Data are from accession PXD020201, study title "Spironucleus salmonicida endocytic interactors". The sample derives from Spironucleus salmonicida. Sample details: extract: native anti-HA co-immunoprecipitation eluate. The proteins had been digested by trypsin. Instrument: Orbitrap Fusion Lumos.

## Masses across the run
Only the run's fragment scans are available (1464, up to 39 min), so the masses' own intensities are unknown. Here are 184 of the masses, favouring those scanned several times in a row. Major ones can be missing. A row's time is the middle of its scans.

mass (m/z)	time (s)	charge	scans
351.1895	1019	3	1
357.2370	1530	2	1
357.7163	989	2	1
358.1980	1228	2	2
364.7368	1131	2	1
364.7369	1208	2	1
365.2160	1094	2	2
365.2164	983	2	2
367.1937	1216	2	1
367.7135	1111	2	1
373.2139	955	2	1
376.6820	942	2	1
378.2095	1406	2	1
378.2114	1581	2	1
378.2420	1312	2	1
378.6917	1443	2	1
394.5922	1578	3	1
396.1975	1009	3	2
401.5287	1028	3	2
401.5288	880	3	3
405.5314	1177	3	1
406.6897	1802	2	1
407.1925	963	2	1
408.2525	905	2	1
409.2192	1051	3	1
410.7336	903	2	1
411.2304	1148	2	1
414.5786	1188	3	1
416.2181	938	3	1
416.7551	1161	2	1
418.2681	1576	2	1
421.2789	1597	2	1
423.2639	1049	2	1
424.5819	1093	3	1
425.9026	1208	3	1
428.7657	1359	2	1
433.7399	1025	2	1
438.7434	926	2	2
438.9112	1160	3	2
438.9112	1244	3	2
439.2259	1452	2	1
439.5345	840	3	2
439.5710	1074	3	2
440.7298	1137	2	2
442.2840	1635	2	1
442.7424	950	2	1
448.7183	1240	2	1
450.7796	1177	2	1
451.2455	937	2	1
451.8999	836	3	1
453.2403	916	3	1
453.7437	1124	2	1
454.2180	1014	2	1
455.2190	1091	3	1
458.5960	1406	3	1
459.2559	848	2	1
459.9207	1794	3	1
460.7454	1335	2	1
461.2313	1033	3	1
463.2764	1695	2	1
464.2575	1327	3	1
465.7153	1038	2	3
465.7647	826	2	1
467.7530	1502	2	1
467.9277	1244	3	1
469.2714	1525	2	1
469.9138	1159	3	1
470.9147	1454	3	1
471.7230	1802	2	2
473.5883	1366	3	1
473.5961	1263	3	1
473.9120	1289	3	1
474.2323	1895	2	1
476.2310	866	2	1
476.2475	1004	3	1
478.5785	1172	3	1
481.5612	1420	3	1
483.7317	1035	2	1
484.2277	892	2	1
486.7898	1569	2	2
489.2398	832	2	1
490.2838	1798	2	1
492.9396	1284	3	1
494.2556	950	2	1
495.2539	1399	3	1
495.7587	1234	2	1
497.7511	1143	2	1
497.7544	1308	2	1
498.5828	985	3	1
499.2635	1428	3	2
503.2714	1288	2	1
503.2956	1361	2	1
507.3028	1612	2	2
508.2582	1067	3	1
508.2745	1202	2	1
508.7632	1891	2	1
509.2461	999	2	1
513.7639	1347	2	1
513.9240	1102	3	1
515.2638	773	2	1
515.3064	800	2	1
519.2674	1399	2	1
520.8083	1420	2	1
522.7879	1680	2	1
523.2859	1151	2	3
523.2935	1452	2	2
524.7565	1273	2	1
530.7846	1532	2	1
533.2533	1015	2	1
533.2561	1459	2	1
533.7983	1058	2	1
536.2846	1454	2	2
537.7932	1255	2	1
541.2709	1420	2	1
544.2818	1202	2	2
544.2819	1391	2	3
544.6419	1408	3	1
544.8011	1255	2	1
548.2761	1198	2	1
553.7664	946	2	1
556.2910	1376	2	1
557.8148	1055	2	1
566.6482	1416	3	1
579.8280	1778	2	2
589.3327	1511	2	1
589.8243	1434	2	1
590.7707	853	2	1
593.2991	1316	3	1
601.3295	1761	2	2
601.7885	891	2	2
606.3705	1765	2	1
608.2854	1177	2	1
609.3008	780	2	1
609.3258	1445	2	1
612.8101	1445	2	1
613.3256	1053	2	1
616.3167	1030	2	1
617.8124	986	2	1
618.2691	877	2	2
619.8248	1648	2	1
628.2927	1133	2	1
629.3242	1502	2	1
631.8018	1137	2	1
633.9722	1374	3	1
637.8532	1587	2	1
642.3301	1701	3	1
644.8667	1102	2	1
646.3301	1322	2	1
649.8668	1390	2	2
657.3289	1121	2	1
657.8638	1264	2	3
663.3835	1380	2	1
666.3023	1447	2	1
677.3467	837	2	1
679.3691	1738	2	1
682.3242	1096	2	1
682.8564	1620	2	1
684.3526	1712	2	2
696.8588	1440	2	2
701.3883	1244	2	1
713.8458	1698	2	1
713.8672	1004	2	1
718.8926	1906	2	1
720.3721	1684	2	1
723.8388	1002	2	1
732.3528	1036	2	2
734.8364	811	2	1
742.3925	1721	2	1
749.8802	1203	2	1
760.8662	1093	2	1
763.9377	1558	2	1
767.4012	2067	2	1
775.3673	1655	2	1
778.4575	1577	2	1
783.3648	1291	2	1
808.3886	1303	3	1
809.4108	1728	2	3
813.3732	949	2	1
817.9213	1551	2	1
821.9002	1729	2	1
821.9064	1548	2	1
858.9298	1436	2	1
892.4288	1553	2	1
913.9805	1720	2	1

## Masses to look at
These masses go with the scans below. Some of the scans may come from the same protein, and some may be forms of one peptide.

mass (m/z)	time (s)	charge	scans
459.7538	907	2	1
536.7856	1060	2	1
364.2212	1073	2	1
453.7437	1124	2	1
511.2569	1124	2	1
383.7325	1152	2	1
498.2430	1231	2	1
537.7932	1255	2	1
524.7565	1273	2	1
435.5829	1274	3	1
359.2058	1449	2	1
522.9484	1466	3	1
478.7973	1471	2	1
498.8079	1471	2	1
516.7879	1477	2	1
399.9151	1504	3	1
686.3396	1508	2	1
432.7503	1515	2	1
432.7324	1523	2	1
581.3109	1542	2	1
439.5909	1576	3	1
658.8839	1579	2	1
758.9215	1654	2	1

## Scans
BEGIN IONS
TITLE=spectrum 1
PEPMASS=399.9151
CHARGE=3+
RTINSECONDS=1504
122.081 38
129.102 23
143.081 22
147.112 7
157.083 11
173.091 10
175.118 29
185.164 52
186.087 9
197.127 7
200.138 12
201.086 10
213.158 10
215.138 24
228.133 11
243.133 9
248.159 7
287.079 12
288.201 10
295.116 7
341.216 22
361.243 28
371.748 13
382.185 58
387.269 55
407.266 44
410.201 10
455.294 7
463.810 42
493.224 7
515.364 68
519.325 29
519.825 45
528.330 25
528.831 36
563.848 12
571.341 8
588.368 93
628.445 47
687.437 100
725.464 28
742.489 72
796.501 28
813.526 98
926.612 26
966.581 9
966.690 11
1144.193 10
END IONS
What it could be:
1. AAELANLKVIR (0.99)
From: Chaperone protein DnaK (SS50377_17850, K7R1G9)
Ion assignments: b2 at 143.08 | int(AE-28) at 173.09 | y1 at 175.12 | int(VI-28) at 185.16 | int(AN) at 186.09 | int(NL-28) at 200.14 | int(AE) at 201.09 | int(VI) at 213.16 | int(EL-28) at 215.14 | int(NL) at 228.13 | int(EL) at 243.13 | y2 at 288.20 | y6^2 at 371.75 | y3 at 387.27 | y7^2 at 407.27 | y8-17^2 at 455.29 | y8^2 at 463.81 | y4 at 515.36 | y9-18^2 at 519.33 | y9^2 at 528.33 | y10^2 at 563.85 | y5 at 628.45 | y6-17 at 725.46 | y6 at 742.49 | y7-17 at 796.50 | y7 at 813.53 | y8 at 926.61

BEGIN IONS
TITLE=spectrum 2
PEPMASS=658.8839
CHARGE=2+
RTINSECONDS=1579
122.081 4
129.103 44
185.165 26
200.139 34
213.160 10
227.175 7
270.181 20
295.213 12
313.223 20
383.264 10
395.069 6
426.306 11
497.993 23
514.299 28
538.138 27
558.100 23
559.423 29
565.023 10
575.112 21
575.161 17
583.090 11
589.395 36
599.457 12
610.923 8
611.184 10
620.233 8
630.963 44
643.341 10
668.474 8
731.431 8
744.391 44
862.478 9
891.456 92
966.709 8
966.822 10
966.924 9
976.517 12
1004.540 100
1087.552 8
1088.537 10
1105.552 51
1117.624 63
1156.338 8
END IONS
What it could be:
1. AKILFTEPIER (0.99)
From: Uncharacterized protein (SS50377_15104, V6LW95)
Ion assignments: b2 at 200.14 | int(IL) at 227.18 | b3-18 at 295.21 | b3 at 313.22 | b4 at 426.31 | y4 at 514.30 | y5 at 643.34 | y6 at 744.39 | y7 at 891.46 | y8 at 1004.54 | y9 at 1117.62

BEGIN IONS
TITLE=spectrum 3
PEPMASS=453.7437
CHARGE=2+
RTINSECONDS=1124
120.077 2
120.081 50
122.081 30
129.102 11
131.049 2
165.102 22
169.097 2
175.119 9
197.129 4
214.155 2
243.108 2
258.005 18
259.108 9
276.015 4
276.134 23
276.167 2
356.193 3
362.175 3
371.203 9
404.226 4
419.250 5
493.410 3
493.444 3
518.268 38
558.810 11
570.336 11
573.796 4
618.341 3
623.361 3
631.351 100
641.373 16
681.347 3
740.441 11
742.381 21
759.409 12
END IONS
What it could be:
1. FQINQTR (0.99)
From: TPR-like repeat-containing protein (SS50377_18160, V6LCW2)
Ion assignments: Imm-F at 120.08 | y1 at 175.12 | int(NQ) at 243.11 | b2-17 at 259.11 | b2 at 276.13 | y2 at 276.17 | int(QIN) at 356.19 | b3-18 at 371.20 | y3 at 404.23 | y4 at 518.27 | y5 at 631.35 | y6-17 at 742.38 | y6 at 759.41

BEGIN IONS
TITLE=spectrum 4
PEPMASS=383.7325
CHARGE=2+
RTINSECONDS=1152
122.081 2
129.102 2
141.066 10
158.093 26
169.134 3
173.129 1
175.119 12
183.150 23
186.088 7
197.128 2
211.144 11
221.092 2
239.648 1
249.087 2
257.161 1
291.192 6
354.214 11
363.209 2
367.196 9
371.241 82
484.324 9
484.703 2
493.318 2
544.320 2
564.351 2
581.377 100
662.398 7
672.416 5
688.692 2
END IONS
What it could be:
1. NAPIPVR (0.85)
2. none of these (0.15)
From: Chaperone protein DnaK (SS50377_17850, K7R1G9)
Ion assignments: a2 at 158.09 | int(PV-28) at 169.13 | y1 at 175.12 | int(PI-28) at 183.15 | b2 at 186.09 | int(PV) at 197.13 | int(PI) at 211.14 | y2-17 at 257.16 | y5^2 at 291.19 | y3-17 at 354.21 | y3 at 371.24 | y4 at 484.32 | y5-17 at 564.35 | y5 at 581.38

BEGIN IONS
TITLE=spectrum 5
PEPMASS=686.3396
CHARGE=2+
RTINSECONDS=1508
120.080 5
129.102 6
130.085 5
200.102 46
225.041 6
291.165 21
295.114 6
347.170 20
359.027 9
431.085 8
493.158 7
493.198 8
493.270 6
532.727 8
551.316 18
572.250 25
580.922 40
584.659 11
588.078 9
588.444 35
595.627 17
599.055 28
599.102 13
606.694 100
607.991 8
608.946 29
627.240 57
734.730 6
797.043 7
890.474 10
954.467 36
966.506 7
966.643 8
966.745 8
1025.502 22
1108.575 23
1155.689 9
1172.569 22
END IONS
What it could be:
1. AQFAGM[+15.9949]QAFLSGK (0.90)
From: Leucine-rich repeat protein (SS50377_14635, V6LLL3)
Ion assignments: Imm-F at 120.08 | y1-18 at 129.10 | y1-17 at 130.09 | b2 at 200.10 | y3 at 291.17 | b3 at 347.17 | y5 at 551.32 | y9-64 at 890.47 | y9 at 954.47 | y10 at 1025.50 | y11-64 at 1108.58 | y11 at 1172.57

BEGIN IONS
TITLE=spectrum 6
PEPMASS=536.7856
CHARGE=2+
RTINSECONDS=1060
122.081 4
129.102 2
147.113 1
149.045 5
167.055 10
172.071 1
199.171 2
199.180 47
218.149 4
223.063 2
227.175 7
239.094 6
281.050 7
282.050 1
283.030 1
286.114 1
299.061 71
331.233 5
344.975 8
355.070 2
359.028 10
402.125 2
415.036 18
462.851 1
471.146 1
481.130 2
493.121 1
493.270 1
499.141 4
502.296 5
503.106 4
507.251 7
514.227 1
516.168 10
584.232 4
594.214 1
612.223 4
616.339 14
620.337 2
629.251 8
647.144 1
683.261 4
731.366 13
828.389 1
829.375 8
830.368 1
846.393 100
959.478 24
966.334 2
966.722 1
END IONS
What it could be:
1. IIDDNGNIAK (0.99)
From: PHD-like zinc-binding domain-containing protein (SS50377_14997, V6LKT5)
Ion assignments: y1-18 at 129.10 | y1 at 147.11 | int(NG) at 172.07 | a2 at 199.18 | y2 at 218.15 | b2 at 227.18 | int(NGN) at 286.11 | y3 at 331.23 | int(DDNG) at 402.13 | y5 at 502.30 | y6 at 616.34 | y7 at 731.37 | y8-18 at 828.39 | y8-17 at 829.38 | y8 at 846.39 | y9 at 959.48

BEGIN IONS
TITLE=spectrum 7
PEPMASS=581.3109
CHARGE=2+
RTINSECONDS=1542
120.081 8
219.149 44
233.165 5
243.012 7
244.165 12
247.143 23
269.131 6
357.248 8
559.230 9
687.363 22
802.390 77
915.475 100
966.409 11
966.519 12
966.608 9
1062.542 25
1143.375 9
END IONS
What it could be:
1. VFIDQSDLPK (0.99)
From: Uncharacterized protein (SS50377_15104, V6LW95)
Ion assignments: Imm-F at 120.08 | a2 at 219.15 | y2 at 244.17 | b2 at 247.14 | y3 at 357.25 | y6 at 687.36 | y7 at 802.39 | y8 at 915.48 | y9 at 1062.54

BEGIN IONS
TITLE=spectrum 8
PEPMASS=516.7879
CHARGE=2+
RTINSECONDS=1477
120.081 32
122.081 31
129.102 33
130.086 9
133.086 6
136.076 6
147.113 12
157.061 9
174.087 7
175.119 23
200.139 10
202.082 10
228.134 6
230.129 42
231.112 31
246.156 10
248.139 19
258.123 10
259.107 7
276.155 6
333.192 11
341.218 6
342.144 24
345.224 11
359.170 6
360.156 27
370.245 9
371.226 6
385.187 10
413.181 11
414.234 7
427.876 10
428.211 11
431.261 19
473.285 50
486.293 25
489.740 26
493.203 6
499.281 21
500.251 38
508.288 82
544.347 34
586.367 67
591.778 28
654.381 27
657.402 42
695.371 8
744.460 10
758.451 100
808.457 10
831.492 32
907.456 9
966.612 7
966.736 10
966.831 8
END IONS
What it could be:
1. NSSSILGNIK (0.90)
From: Epsilon tubulin (SS50377_18316, V6LBY5)
Ion assignments: y1-18 at 129.10 | y1-17 at 130.09 | y1 at 147.11 | a2 at 174.09 | b2 at 202.08 | y4-17 at 414.23 | y4 at 431.26 | y5 at 544.35 | y7 at 744.46 | y8 at 831.49

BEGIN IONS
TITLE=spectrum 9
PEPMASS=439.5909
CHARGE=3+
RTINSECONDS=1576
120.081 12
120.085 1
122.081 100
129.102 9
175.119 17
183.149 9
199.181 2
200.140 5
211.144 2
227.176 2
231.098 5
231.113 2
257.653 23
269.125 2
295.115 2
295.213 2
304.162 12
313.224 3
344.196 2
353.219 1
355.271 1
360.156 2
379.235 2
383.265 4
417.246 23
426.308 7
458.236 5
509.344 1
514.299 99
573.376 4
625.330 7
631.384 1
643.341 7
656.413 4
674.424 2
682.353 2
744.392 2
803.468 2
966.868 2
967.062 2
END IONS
Same neutral mass as scan 2, at another charge and at about the same time. The peaks in common include scan 2's b2, b3, b4, y4, y5 and y6.
What it could be:
1. AKILFTEPIER (0.99)
From: Uncharacterized protein (SS50377_15104, V6LW95)
Ion assignments: Imm-F at 120.08 | y1 at 175.12 | int(PI-28) at 183.15 | int(IL-28) at 199.18 | b2 at 200.14 | int(PI) at 211.14 | int(IL) at 227.18 | int(TE) at 231.10 | y4^2 at 257.65 | b3-18 at 295.21 | y2 at 304.16 | b3 at 313.22 | int(KIL) at 355.27 | y3 at 417.25 | b4 at 426.31 | y4 at 514.30 | b5 at 573.38 | y5-18 at 625.33 | y5 at 643.34 | b6-18 at 656.41 | b6 at 674.42 | y6 at 744.39 | b7 at 803.47

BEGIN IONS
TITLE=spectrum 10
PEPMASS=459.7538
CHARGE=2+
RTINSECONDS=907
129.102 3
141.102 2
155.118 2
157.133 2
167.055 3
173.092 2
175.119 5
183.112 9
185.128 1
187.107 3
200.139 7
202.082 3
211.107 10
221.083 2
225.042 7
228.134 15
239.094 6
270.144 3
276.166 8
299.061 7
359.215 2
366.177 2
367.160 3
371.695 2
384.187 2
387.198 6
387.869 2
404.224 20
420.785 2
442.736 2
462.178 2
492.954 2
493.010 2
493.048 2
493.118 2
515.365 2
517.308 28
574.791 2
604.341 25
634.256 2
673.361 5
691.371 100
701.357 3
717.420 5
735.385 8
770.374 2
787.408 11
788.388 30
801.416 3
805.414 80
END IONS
What it could be:
1. INSSIQTR (0.99)
From: Rab1a (SS50377_14241, V6LY14)
Ion assignments: y1 at 175.12 | a2 at 200.14 | int(NS) at 202.08 | b2-17 at 211.11 | b2 at 228.13 | y2 at 276.17 | b4-18 at 384.19 | y3-17 at 387.20 | y3 at 404.22 | y4 at 517.31 | y5 at 604.34 | y6-18 at 673.36 | y6 at 691.37 | y7-18 at 787.41 | y7-17 at 788.39 | y7 at 805.41

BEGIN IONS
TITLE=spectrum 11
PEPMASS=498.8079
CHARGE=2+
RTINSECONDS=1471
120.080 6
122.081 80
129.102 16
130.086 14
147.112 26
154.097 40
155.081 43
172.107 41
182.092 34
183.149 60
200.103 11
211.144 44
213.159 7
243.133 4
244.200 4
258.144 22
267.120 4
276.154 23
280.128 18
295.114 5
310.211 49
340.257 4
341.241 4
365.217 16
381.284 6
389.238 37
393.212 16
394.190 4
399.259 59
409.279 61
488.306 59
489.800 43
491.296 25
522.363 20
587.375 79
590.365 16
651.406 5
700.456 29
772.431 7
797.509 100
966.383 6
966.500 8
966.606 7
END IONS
What it could be:
1. QAPIVVIEK (0.99)
From: TPR-like repeat-containing protein (SS50377_18160, V6LCW2)
Ion assignments: y1-18 at 129.10 | y1-17 at 130.09 | y1 at 147.11 | a2 at 172.11 | b2-18 at 182.09 | int(PI-28) at 183.15 | b2 at 200.10 | int(PI) at 211.14 | int(IV) at 213.16 | int(IE) at 243.13 | y2-18 at 258.14 | y2 at 276.15 | b3-17 at 280.13 | int(PIV) at 310.21 | y3 at 389.24 | b4-17 at 393.21 | y7^2 at 399.26 | int(PIVV) at 409.28 | y4 at 488.31 | precursor-18^2 at 489.80 | b5-18 at 491.30 | int(PIVVI) at 522.36 | y5 at 587.38 | b6-18 at 590.37 | int(PIVVIE) at 651.41 | y6 at 700.46 | y7 at 797.51

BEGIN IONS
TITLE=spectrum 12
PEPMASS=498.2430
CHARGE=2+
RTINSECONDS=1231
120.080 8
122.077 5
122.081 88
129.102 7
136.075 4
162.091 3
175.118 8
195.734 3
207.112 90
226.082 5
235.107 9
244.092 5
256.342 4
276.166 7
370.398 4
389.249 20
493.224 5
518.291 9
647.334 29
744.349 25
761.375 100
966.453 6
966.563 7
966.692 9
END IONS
What it could be:
1. SFNEELTR (0.99)
From: Uncharacterized protein (SS50377_11205, V6M5F4)
Ion assignments: Imm-F at 120.08 | y1 at 175.12 | a2 at 207.11 | int(NE-18) at 226.08 | b2 at 235.11 | int(NE) at 244.09 | y2 at 276.17 | y3 at 389.25 | y4 at 518.29 | y5 at 647.33 | y6-17 at 744.35 | y6 at 761.38

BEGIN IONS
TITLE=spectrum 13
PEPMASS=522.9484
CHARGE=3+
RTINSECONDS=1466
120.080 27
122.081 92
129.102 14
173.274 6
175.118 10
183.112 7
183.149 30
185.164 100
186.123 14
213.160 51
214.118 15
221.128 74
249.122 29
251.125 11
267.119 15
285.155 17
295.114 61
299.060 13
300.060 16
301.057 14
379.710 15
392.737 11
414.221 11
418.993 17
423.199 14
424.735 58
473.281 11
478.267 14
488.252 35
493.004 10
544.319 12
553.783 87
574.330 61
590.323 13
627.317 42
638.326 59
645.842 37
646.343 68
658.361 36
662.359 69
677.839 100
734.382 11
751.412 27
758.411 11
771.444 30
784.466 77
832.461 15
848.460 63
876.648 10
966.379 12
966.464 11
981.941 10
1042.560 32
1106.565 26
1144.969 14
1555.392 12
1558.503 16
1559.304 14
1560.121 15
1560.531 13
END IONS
What it could be:
1. VLTFSGNPISKTM[+15.9949]R (0.99)
From: Leucine-rich repeat protein (SS50377_14635, V6LLL3)
Ion assignments: Imm-F at 120.08 | y1 at 175.12 | a2 at 185.16 | b2 at 213.16 | y7-64^2 at 392.74 | y3 at 423.20 | y7^2 at 424.74 | y10^2 at 553.78 | y5-64 at 574.33 | y11^2 at 627.32 | y5 at 638.33 | y12-64^2 at 645.84 | y12^2 at 677.84 | y13^2 at 734.38 | y6 at 751.41 | y7-64 at 784.47 | y7 at 848.46 | y10-64 at 1042.56 | y10 at 1106.57

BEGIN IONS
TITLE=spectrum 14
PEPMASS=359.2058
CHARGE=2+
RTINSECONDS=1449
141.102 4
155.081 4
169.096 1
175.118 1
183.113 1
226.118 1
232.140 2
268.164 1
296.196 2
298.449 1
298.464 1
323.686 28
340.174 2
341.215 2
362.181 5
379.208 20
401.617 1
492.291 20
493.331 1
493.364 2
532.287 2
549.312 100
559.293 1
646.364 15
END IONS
What it could be:
1. APGLFGR (0.99)
From: RING-type domain-containing protein (SS50377_10917, V6LYM1)
Ion assignments: a2 at 141.10 | int(PG) at 155.08 | b2 at 169.10 | y1 at 175.12 | b3 at 226.12 | y2 at 232.14 | int(PGL) at 268.16 | y6^2 at 323.69 | y3-17 at 362.18 | y3 at 379.21 | y4 at 492.29 | y5-17 at 532.29 | y5 at 549.31 | y6 at 646.36

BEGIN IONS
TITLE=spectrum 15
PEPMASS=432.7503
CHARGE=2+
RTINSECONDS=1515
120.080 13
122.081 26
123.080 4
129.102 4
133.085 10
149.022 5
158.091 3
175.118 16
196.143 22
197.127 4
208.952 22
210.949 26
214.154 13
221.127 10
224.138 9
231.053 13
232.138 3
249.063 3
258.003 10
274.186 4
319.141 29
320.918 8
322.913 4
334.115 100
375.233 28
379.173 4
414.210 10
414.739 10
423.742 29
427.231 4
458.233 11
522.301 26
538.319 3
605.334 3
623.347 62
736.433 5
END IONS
What it could be:
1. QLTFTVR (0.98)
From: PHD-like zinc-binding domain-containing protein (SS50377_14997, V6LKT5)
Ion assignments: Imm-F at 120.08 | y1-17 at 158.09 | y1 at 175.12 | a2 at 214.15 | b2-18 at 224.14 | y2 at 274.19 | y3 at 375.23 | precursor-18^2 at 423.74 | y4 at 522.30 | y5-18 at 605.33 | y5 at 623.35 | y6 at 736.43

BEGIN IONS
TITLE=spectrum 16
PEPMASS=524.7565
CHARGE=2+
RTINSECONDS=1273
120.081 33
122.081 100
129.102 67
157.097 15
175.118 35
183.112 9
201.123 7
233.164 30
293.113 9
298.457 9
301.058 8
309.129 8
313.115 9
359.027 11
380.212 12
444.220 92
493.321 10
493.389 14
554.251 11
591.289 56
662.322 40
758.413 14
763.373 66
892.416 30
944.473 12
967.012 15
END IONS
What it could be:
1. GVETAFPGDR (0.99)
From: Selenocysteine-specific elongation factor (SS50377_12176, V6LT03)
Ion assignments: Imm-F at 120.08 | a2 at 129.10 | b2 at 157.10 | y1 at 175.12 | y4 at 444.22 | y5 at 591.29 | y6 at 662.32 | y7 at 763.37 | y8 at 892.42

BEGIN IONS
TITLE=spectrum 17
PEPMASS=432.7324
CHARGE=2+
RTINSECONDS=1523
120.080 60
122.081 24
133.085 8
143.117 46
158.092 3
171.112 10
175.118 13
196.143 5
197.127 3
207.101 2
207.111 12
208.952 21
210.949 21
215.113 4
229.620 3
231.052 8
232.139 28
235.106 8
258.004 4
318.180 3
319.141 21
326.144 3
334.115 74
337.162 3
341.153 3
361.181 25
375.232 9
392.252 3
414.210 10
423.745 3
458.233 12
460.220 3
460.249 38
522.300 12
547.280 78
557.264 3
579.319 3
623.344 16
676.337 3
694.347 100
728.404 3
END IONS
What it could be:
1. GIFSVEGR (0.99)
From: Uncharacterized protein (SS50377_15104, V6LW95)
Ion assignments: Imm-F at 120.08 | a2 at 143.12 | y1-17 at 158.09 | b2 at 171.11 | y1 at 175.12 | int(FS-28) at 207.11 | y2-17 at 215.11 | y2 at 232.14 | int(FS) at 235.11 | b3 at 318.18 | y3 at 361.18 | y4 at 460.25 | y5 at 547.28 | y6-18 at 676.34 | y6 at 694.35

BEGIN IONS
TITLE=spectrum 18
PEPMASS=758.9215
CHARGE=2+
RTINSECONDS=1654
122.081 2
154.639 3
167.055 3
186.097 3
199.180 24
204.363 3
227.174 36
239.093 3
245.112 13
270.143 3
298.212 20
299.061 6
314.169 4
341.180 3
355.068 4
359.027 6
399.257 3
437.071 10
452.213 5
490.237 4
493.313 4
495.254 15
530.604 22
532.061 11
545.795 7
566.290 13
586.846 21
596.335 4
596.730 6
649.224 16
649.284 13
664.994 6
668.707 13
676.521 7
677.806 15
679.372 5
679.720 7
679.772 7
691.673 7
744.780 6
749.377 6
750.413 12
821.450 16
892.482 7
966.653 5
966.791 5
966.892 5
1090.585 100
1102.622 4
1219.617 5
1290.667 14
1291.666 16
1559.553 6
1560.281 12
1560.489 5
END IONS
What it could be:
1. LLAEPTAAALAYNAK (0.99)
From: Chaperone protein DnaK (SS50377_17850, K7R1G9)
Ion assignments: a2 at 199.18 | b2 at 227.17 | int(PTA) at 270.14 | b3 at 298.21 | int(LAE) at 314.17 | int(PTAA) at 341.18 | y4 at 495.25 | y11^2 at 545.80 | y5 at 566.29 | y6 at 679.37 | y7 at 750.41 | y8 at 821.45 | y9 at 892.48 | y11 at 1090.59 | y12 at 1219.62 | y13 at 1290.67 | y13 iso1 at 1291.67

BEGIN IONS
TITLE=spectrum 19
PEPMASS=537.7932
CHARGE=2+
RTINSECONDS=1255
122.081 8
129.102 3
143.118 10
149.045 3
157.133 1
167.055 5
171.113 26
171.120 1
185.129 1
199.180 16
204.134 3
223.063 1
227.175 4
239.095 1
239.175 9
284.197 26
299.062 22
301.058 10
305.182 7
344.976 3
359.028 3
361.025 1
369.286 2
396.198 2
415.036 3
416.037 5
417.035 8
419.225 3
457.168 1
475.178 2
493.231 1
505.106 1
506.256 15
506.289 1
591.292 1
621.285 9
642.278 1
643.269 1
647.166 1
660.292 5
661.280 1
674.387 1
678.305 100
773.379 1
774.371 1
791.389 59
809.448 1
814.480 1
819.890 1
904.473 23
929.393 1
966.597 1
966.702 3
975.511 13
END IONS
What it could be:
1. VALIGDSNTGK (0.99)
From: Rab1a (SS50377_14241, V6LY14)
Ion assignments: y1-18 at 129.10 | a2 at 143.12 | int(AL-28) at 157.13 | b2 at 171.11 | int(AL) at 185.13 | int(LI-28) at 199.18 | y2 at 204.13 | int(LI) at 227.18 | b3 at 284.20 | y3 at 305.18 | y8^2 at 396.20 | y4 at 419.23 | y5 at 506.26 | y6 at 621.29 | y7-18 at 660.29 | y7-17 at 661.28 | y7 at 678.31 | y8-18 at 773.38 | y8 at 791.39 | y9 at 904.47 | y10 at 975.51

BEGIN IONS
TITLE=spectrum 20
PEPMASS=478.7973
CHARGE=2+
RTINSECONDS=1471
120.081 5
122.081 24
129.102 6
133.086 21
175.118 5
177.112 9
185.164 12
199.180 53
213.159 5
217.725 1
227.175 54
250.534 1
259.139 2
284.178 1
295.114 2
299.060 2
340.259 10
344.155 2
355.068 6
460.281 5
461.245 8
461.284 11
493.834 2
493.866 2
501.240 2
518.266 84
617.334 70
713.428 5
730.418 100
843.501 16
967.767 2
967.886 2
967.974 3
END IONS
What it could be:
1. ILLVGGQTR (0.98)
From: Chaperone protein DnaK (SS50377_17850, K7R1G9)
Ion assignments: y1 at 175.12 | int(LV-28) at 185.16 | a2 at 199.18 | int(LV) at 213.16 | b2 at 227.18 | y2-17 at 259.14 | b3 at 340.26 | int(GGQT) at 344.16 | y4 at 461.25 | y5-17 at 501.24 | y5 at 518.27 | y6 at 617.33 | y7 at 730.42 | y8 at 843.50

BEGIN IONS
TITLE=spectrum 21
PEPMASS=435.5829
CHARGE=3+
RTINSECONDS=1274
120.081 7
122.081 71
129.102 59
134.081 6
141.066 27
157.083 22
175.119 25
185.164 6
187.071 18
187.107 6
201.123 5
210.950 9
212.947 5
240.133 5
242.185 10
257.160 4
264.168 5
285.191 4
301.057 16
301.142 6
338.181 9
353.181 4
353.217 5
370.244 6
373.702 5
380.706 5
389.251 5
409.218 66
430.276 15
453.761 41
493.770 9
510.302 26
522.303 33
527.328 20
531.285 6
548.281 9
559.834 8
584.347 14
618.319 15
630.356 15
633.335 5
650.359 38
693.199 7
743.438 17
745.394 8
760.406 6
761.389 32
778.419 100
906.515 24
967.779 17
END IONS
What it could be:
1. ADVLKQQIAYR (0.99)
From: TPR-like repeat-containing protein (SS50377_18160, V6LCW2)
Ion assignments: y1 at 175.12 | b2 at 187.07 | int(LK) at 242.19 | int(KQ) at 257.16 | y2 at 338.18 | int(LKQ) at 370.24 | y3 at 409.22 | y7^2 at 453.76 | y8^2 at 510.30 | y4 at 522.30 | y9^2 at 559.83 | y5-17 at 633.34 | y5 at 650.36 | y6-17 at 761.39 | y6 at 778.42 | y7 at 906.52

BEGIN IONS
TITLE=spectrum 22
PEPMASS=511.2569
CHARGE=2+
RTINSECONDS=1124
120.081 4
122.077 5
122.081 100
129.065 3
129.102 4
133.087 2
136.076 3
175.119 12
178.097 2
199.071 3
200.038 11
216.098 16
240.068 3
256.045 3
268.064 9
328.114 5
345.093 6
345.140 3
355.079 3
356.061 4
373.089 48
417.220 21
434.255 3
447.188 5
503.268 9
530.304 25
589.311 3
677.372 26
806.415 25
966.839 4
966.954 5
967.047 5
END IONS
What it could be:
1. TNEFINQR (0.95)
From: Uncharacterized protein (SS50377_14073, V6LPB6)
Ion assignments: Imm-F at 120.08 | y1 at 175.12 | b2-17 at 199.07 | b2 at 216.10 | b3-17 at 328.11 | b3 at 345.14 | y3 at 417.22 | y4 at 530.30 | y5 at 677.37 | y6 at 806.42

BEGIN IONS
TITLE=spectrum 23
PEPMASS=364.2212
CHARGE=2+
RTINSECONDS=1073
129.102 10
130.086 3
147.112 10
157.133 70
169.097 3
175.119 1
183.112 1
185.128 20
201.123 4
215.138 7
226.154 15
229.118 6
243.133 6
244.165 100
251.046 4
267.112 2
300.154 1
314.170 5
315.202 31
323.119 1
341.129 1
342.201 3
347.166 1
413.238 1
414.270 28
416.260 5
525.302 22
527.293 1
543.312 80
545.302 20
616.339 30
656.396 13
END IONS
What it could be:
1. ALEVAPK (0.99)
From: TPR-like repeat-containing protein (SS50377_18160, V6LCW2)
Ion assignments: y1-18 at 129.10 | y1-17 at 130.09 | y1 at 147.11 | a2 at 157.13 | int(AP) at 169.10 | b2 at 185.13 | int(EV-28) at 201.12 | int(LE-28) at 215.14 | y2-18 at 226.15 | int(EV) at 229.12 | int(LE) at 243.13 | y2 at 244.17 | int(EVA) at 300.15 | b3 at 314.17 | y3 at 315.20 | int(LEV) at 342.20 | b4 at 413.24 | y4 at 414.27 | y5-18 at 525.30 | y5 at 543.31 | y6 at 656.40

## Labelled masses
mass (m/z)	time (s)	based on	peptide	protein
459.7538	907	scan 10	INSSIQTR	Rab1a (V6LY14)
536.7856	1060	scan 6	IIDDNGNIAK	PHD-like zinc-binding domain-containing protein (V6LKT5)
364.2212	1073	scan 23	ALEVAPK	TPR-like repeat-containing protein (V6LCW2)
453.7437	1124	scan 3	FQINQTR	TPR-like repeat-containing protein (V6LCW2)
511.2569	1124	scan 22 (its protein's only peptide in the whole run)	TNEFINQR	Uncharacterized protein (V6LPB6) (rests on one peptide)
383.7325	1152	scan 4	NAPIPVR	Chaperone protein DnaK (K7R1G9)
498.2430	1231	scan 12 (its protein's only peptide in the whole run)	SFNEELTR	Uncharacterized protein (V6M5F4) (rests on one peptide)
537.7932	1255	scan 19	VALIGDSNTGK	Rab1a (V6LY14)
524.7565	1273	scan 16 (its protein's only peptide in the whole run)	GVETAFPGDR	Selenocysteine-specific elongation factor (V6LT03) (rests on one peptide)
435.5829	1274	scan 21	ADVLKQQIAYR	TPR-like repeat-containing protein (V6LCW2)
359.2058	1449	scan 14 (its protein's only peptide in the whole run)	APGLFGR	RING-type domain-containing protein (V6LYM1) (rests on one peptide)
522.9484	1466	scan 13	VLTFSGNPISKTM[+15.9949]R	Leucine-rich repeat protein (V6LLL3)
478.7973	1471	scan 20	ILLVGGQTR	Chaperone protein DnaK (K7R1G9)
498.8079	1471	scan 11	QAPIVVIEK	TPR-like repeat-containing protein (V6LCW2)
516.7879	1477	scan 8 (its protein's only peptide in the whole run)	NSSSILGNIK	Epsilon tubulin (V6LBY5) (rests on one peptide)
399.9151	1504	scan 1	AAELANLKVIR	Chaperone protein DnaK (K7R1G9)
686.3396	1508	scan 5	AQFAGM[+15.9949]QAFLSGK	Leucine-rich repeat protein (V6LLL3)
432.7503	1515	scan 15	QLTFTVR	PHD-like zinc-binding domain-containing protein (V6LKT5)
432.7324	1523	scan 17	GIFSVEGR	Uncharacterized protein (V6LW95)
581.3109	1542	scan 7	VFIDQSDLPK	Uncharacterized protein (V6LW95)
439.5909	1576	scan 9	AKILFTEPIER	Uncharacterized protein (V6LW95)
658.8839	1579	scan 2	AKILFTEPIER	Uncharacterized protein (V6LW95)
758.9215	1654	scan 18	LLAEPTAAALAYNAK	Chaperone protein DnaK (K7R1G9)

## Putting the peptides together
- Scans 1, 4, 18 and 20: 4 peptides of Chaperone protein DnaK (SS50377_17850, K7R1G9). These scans cover residues 147-172, 302-310 and 380-386 of its 527 residues.
- Scans 2, 7, 9 and 17: 3 peptides of Uncharacterized protein (SS50377_15104, V6LW95). These scans cover residues 133-140, 234-243 and 314-324 of its 569 residues.
- Scans 3, 11, 21 and 23: 4 peptides of TPR-like repeat-containing protein (SS50377_18160, V6LCW2). These scans cover residues 50-56, 87-97, 259-265 and 392-400 of its 453 residues.
- Scans 5 and 13: 2 peptides of Leucine-rich repeat protein (SS50377_14635, V6LLL3). These scans cover residues 167-180 and 237-249 of its 426 residues.
- Scans 6 and 15: 2 peptides of PHD-like zinc-binding domain-containing protein (SS50377_14997, V6LKT5). These scans cover residues 43-49 and 293-302 of its 523 residues.
- Scans 10 and 19: 2 peptides of Rab1a (SS50377_14241, V6LY14). These scans cover residues 210-217 and 221-231 of its 406 residues.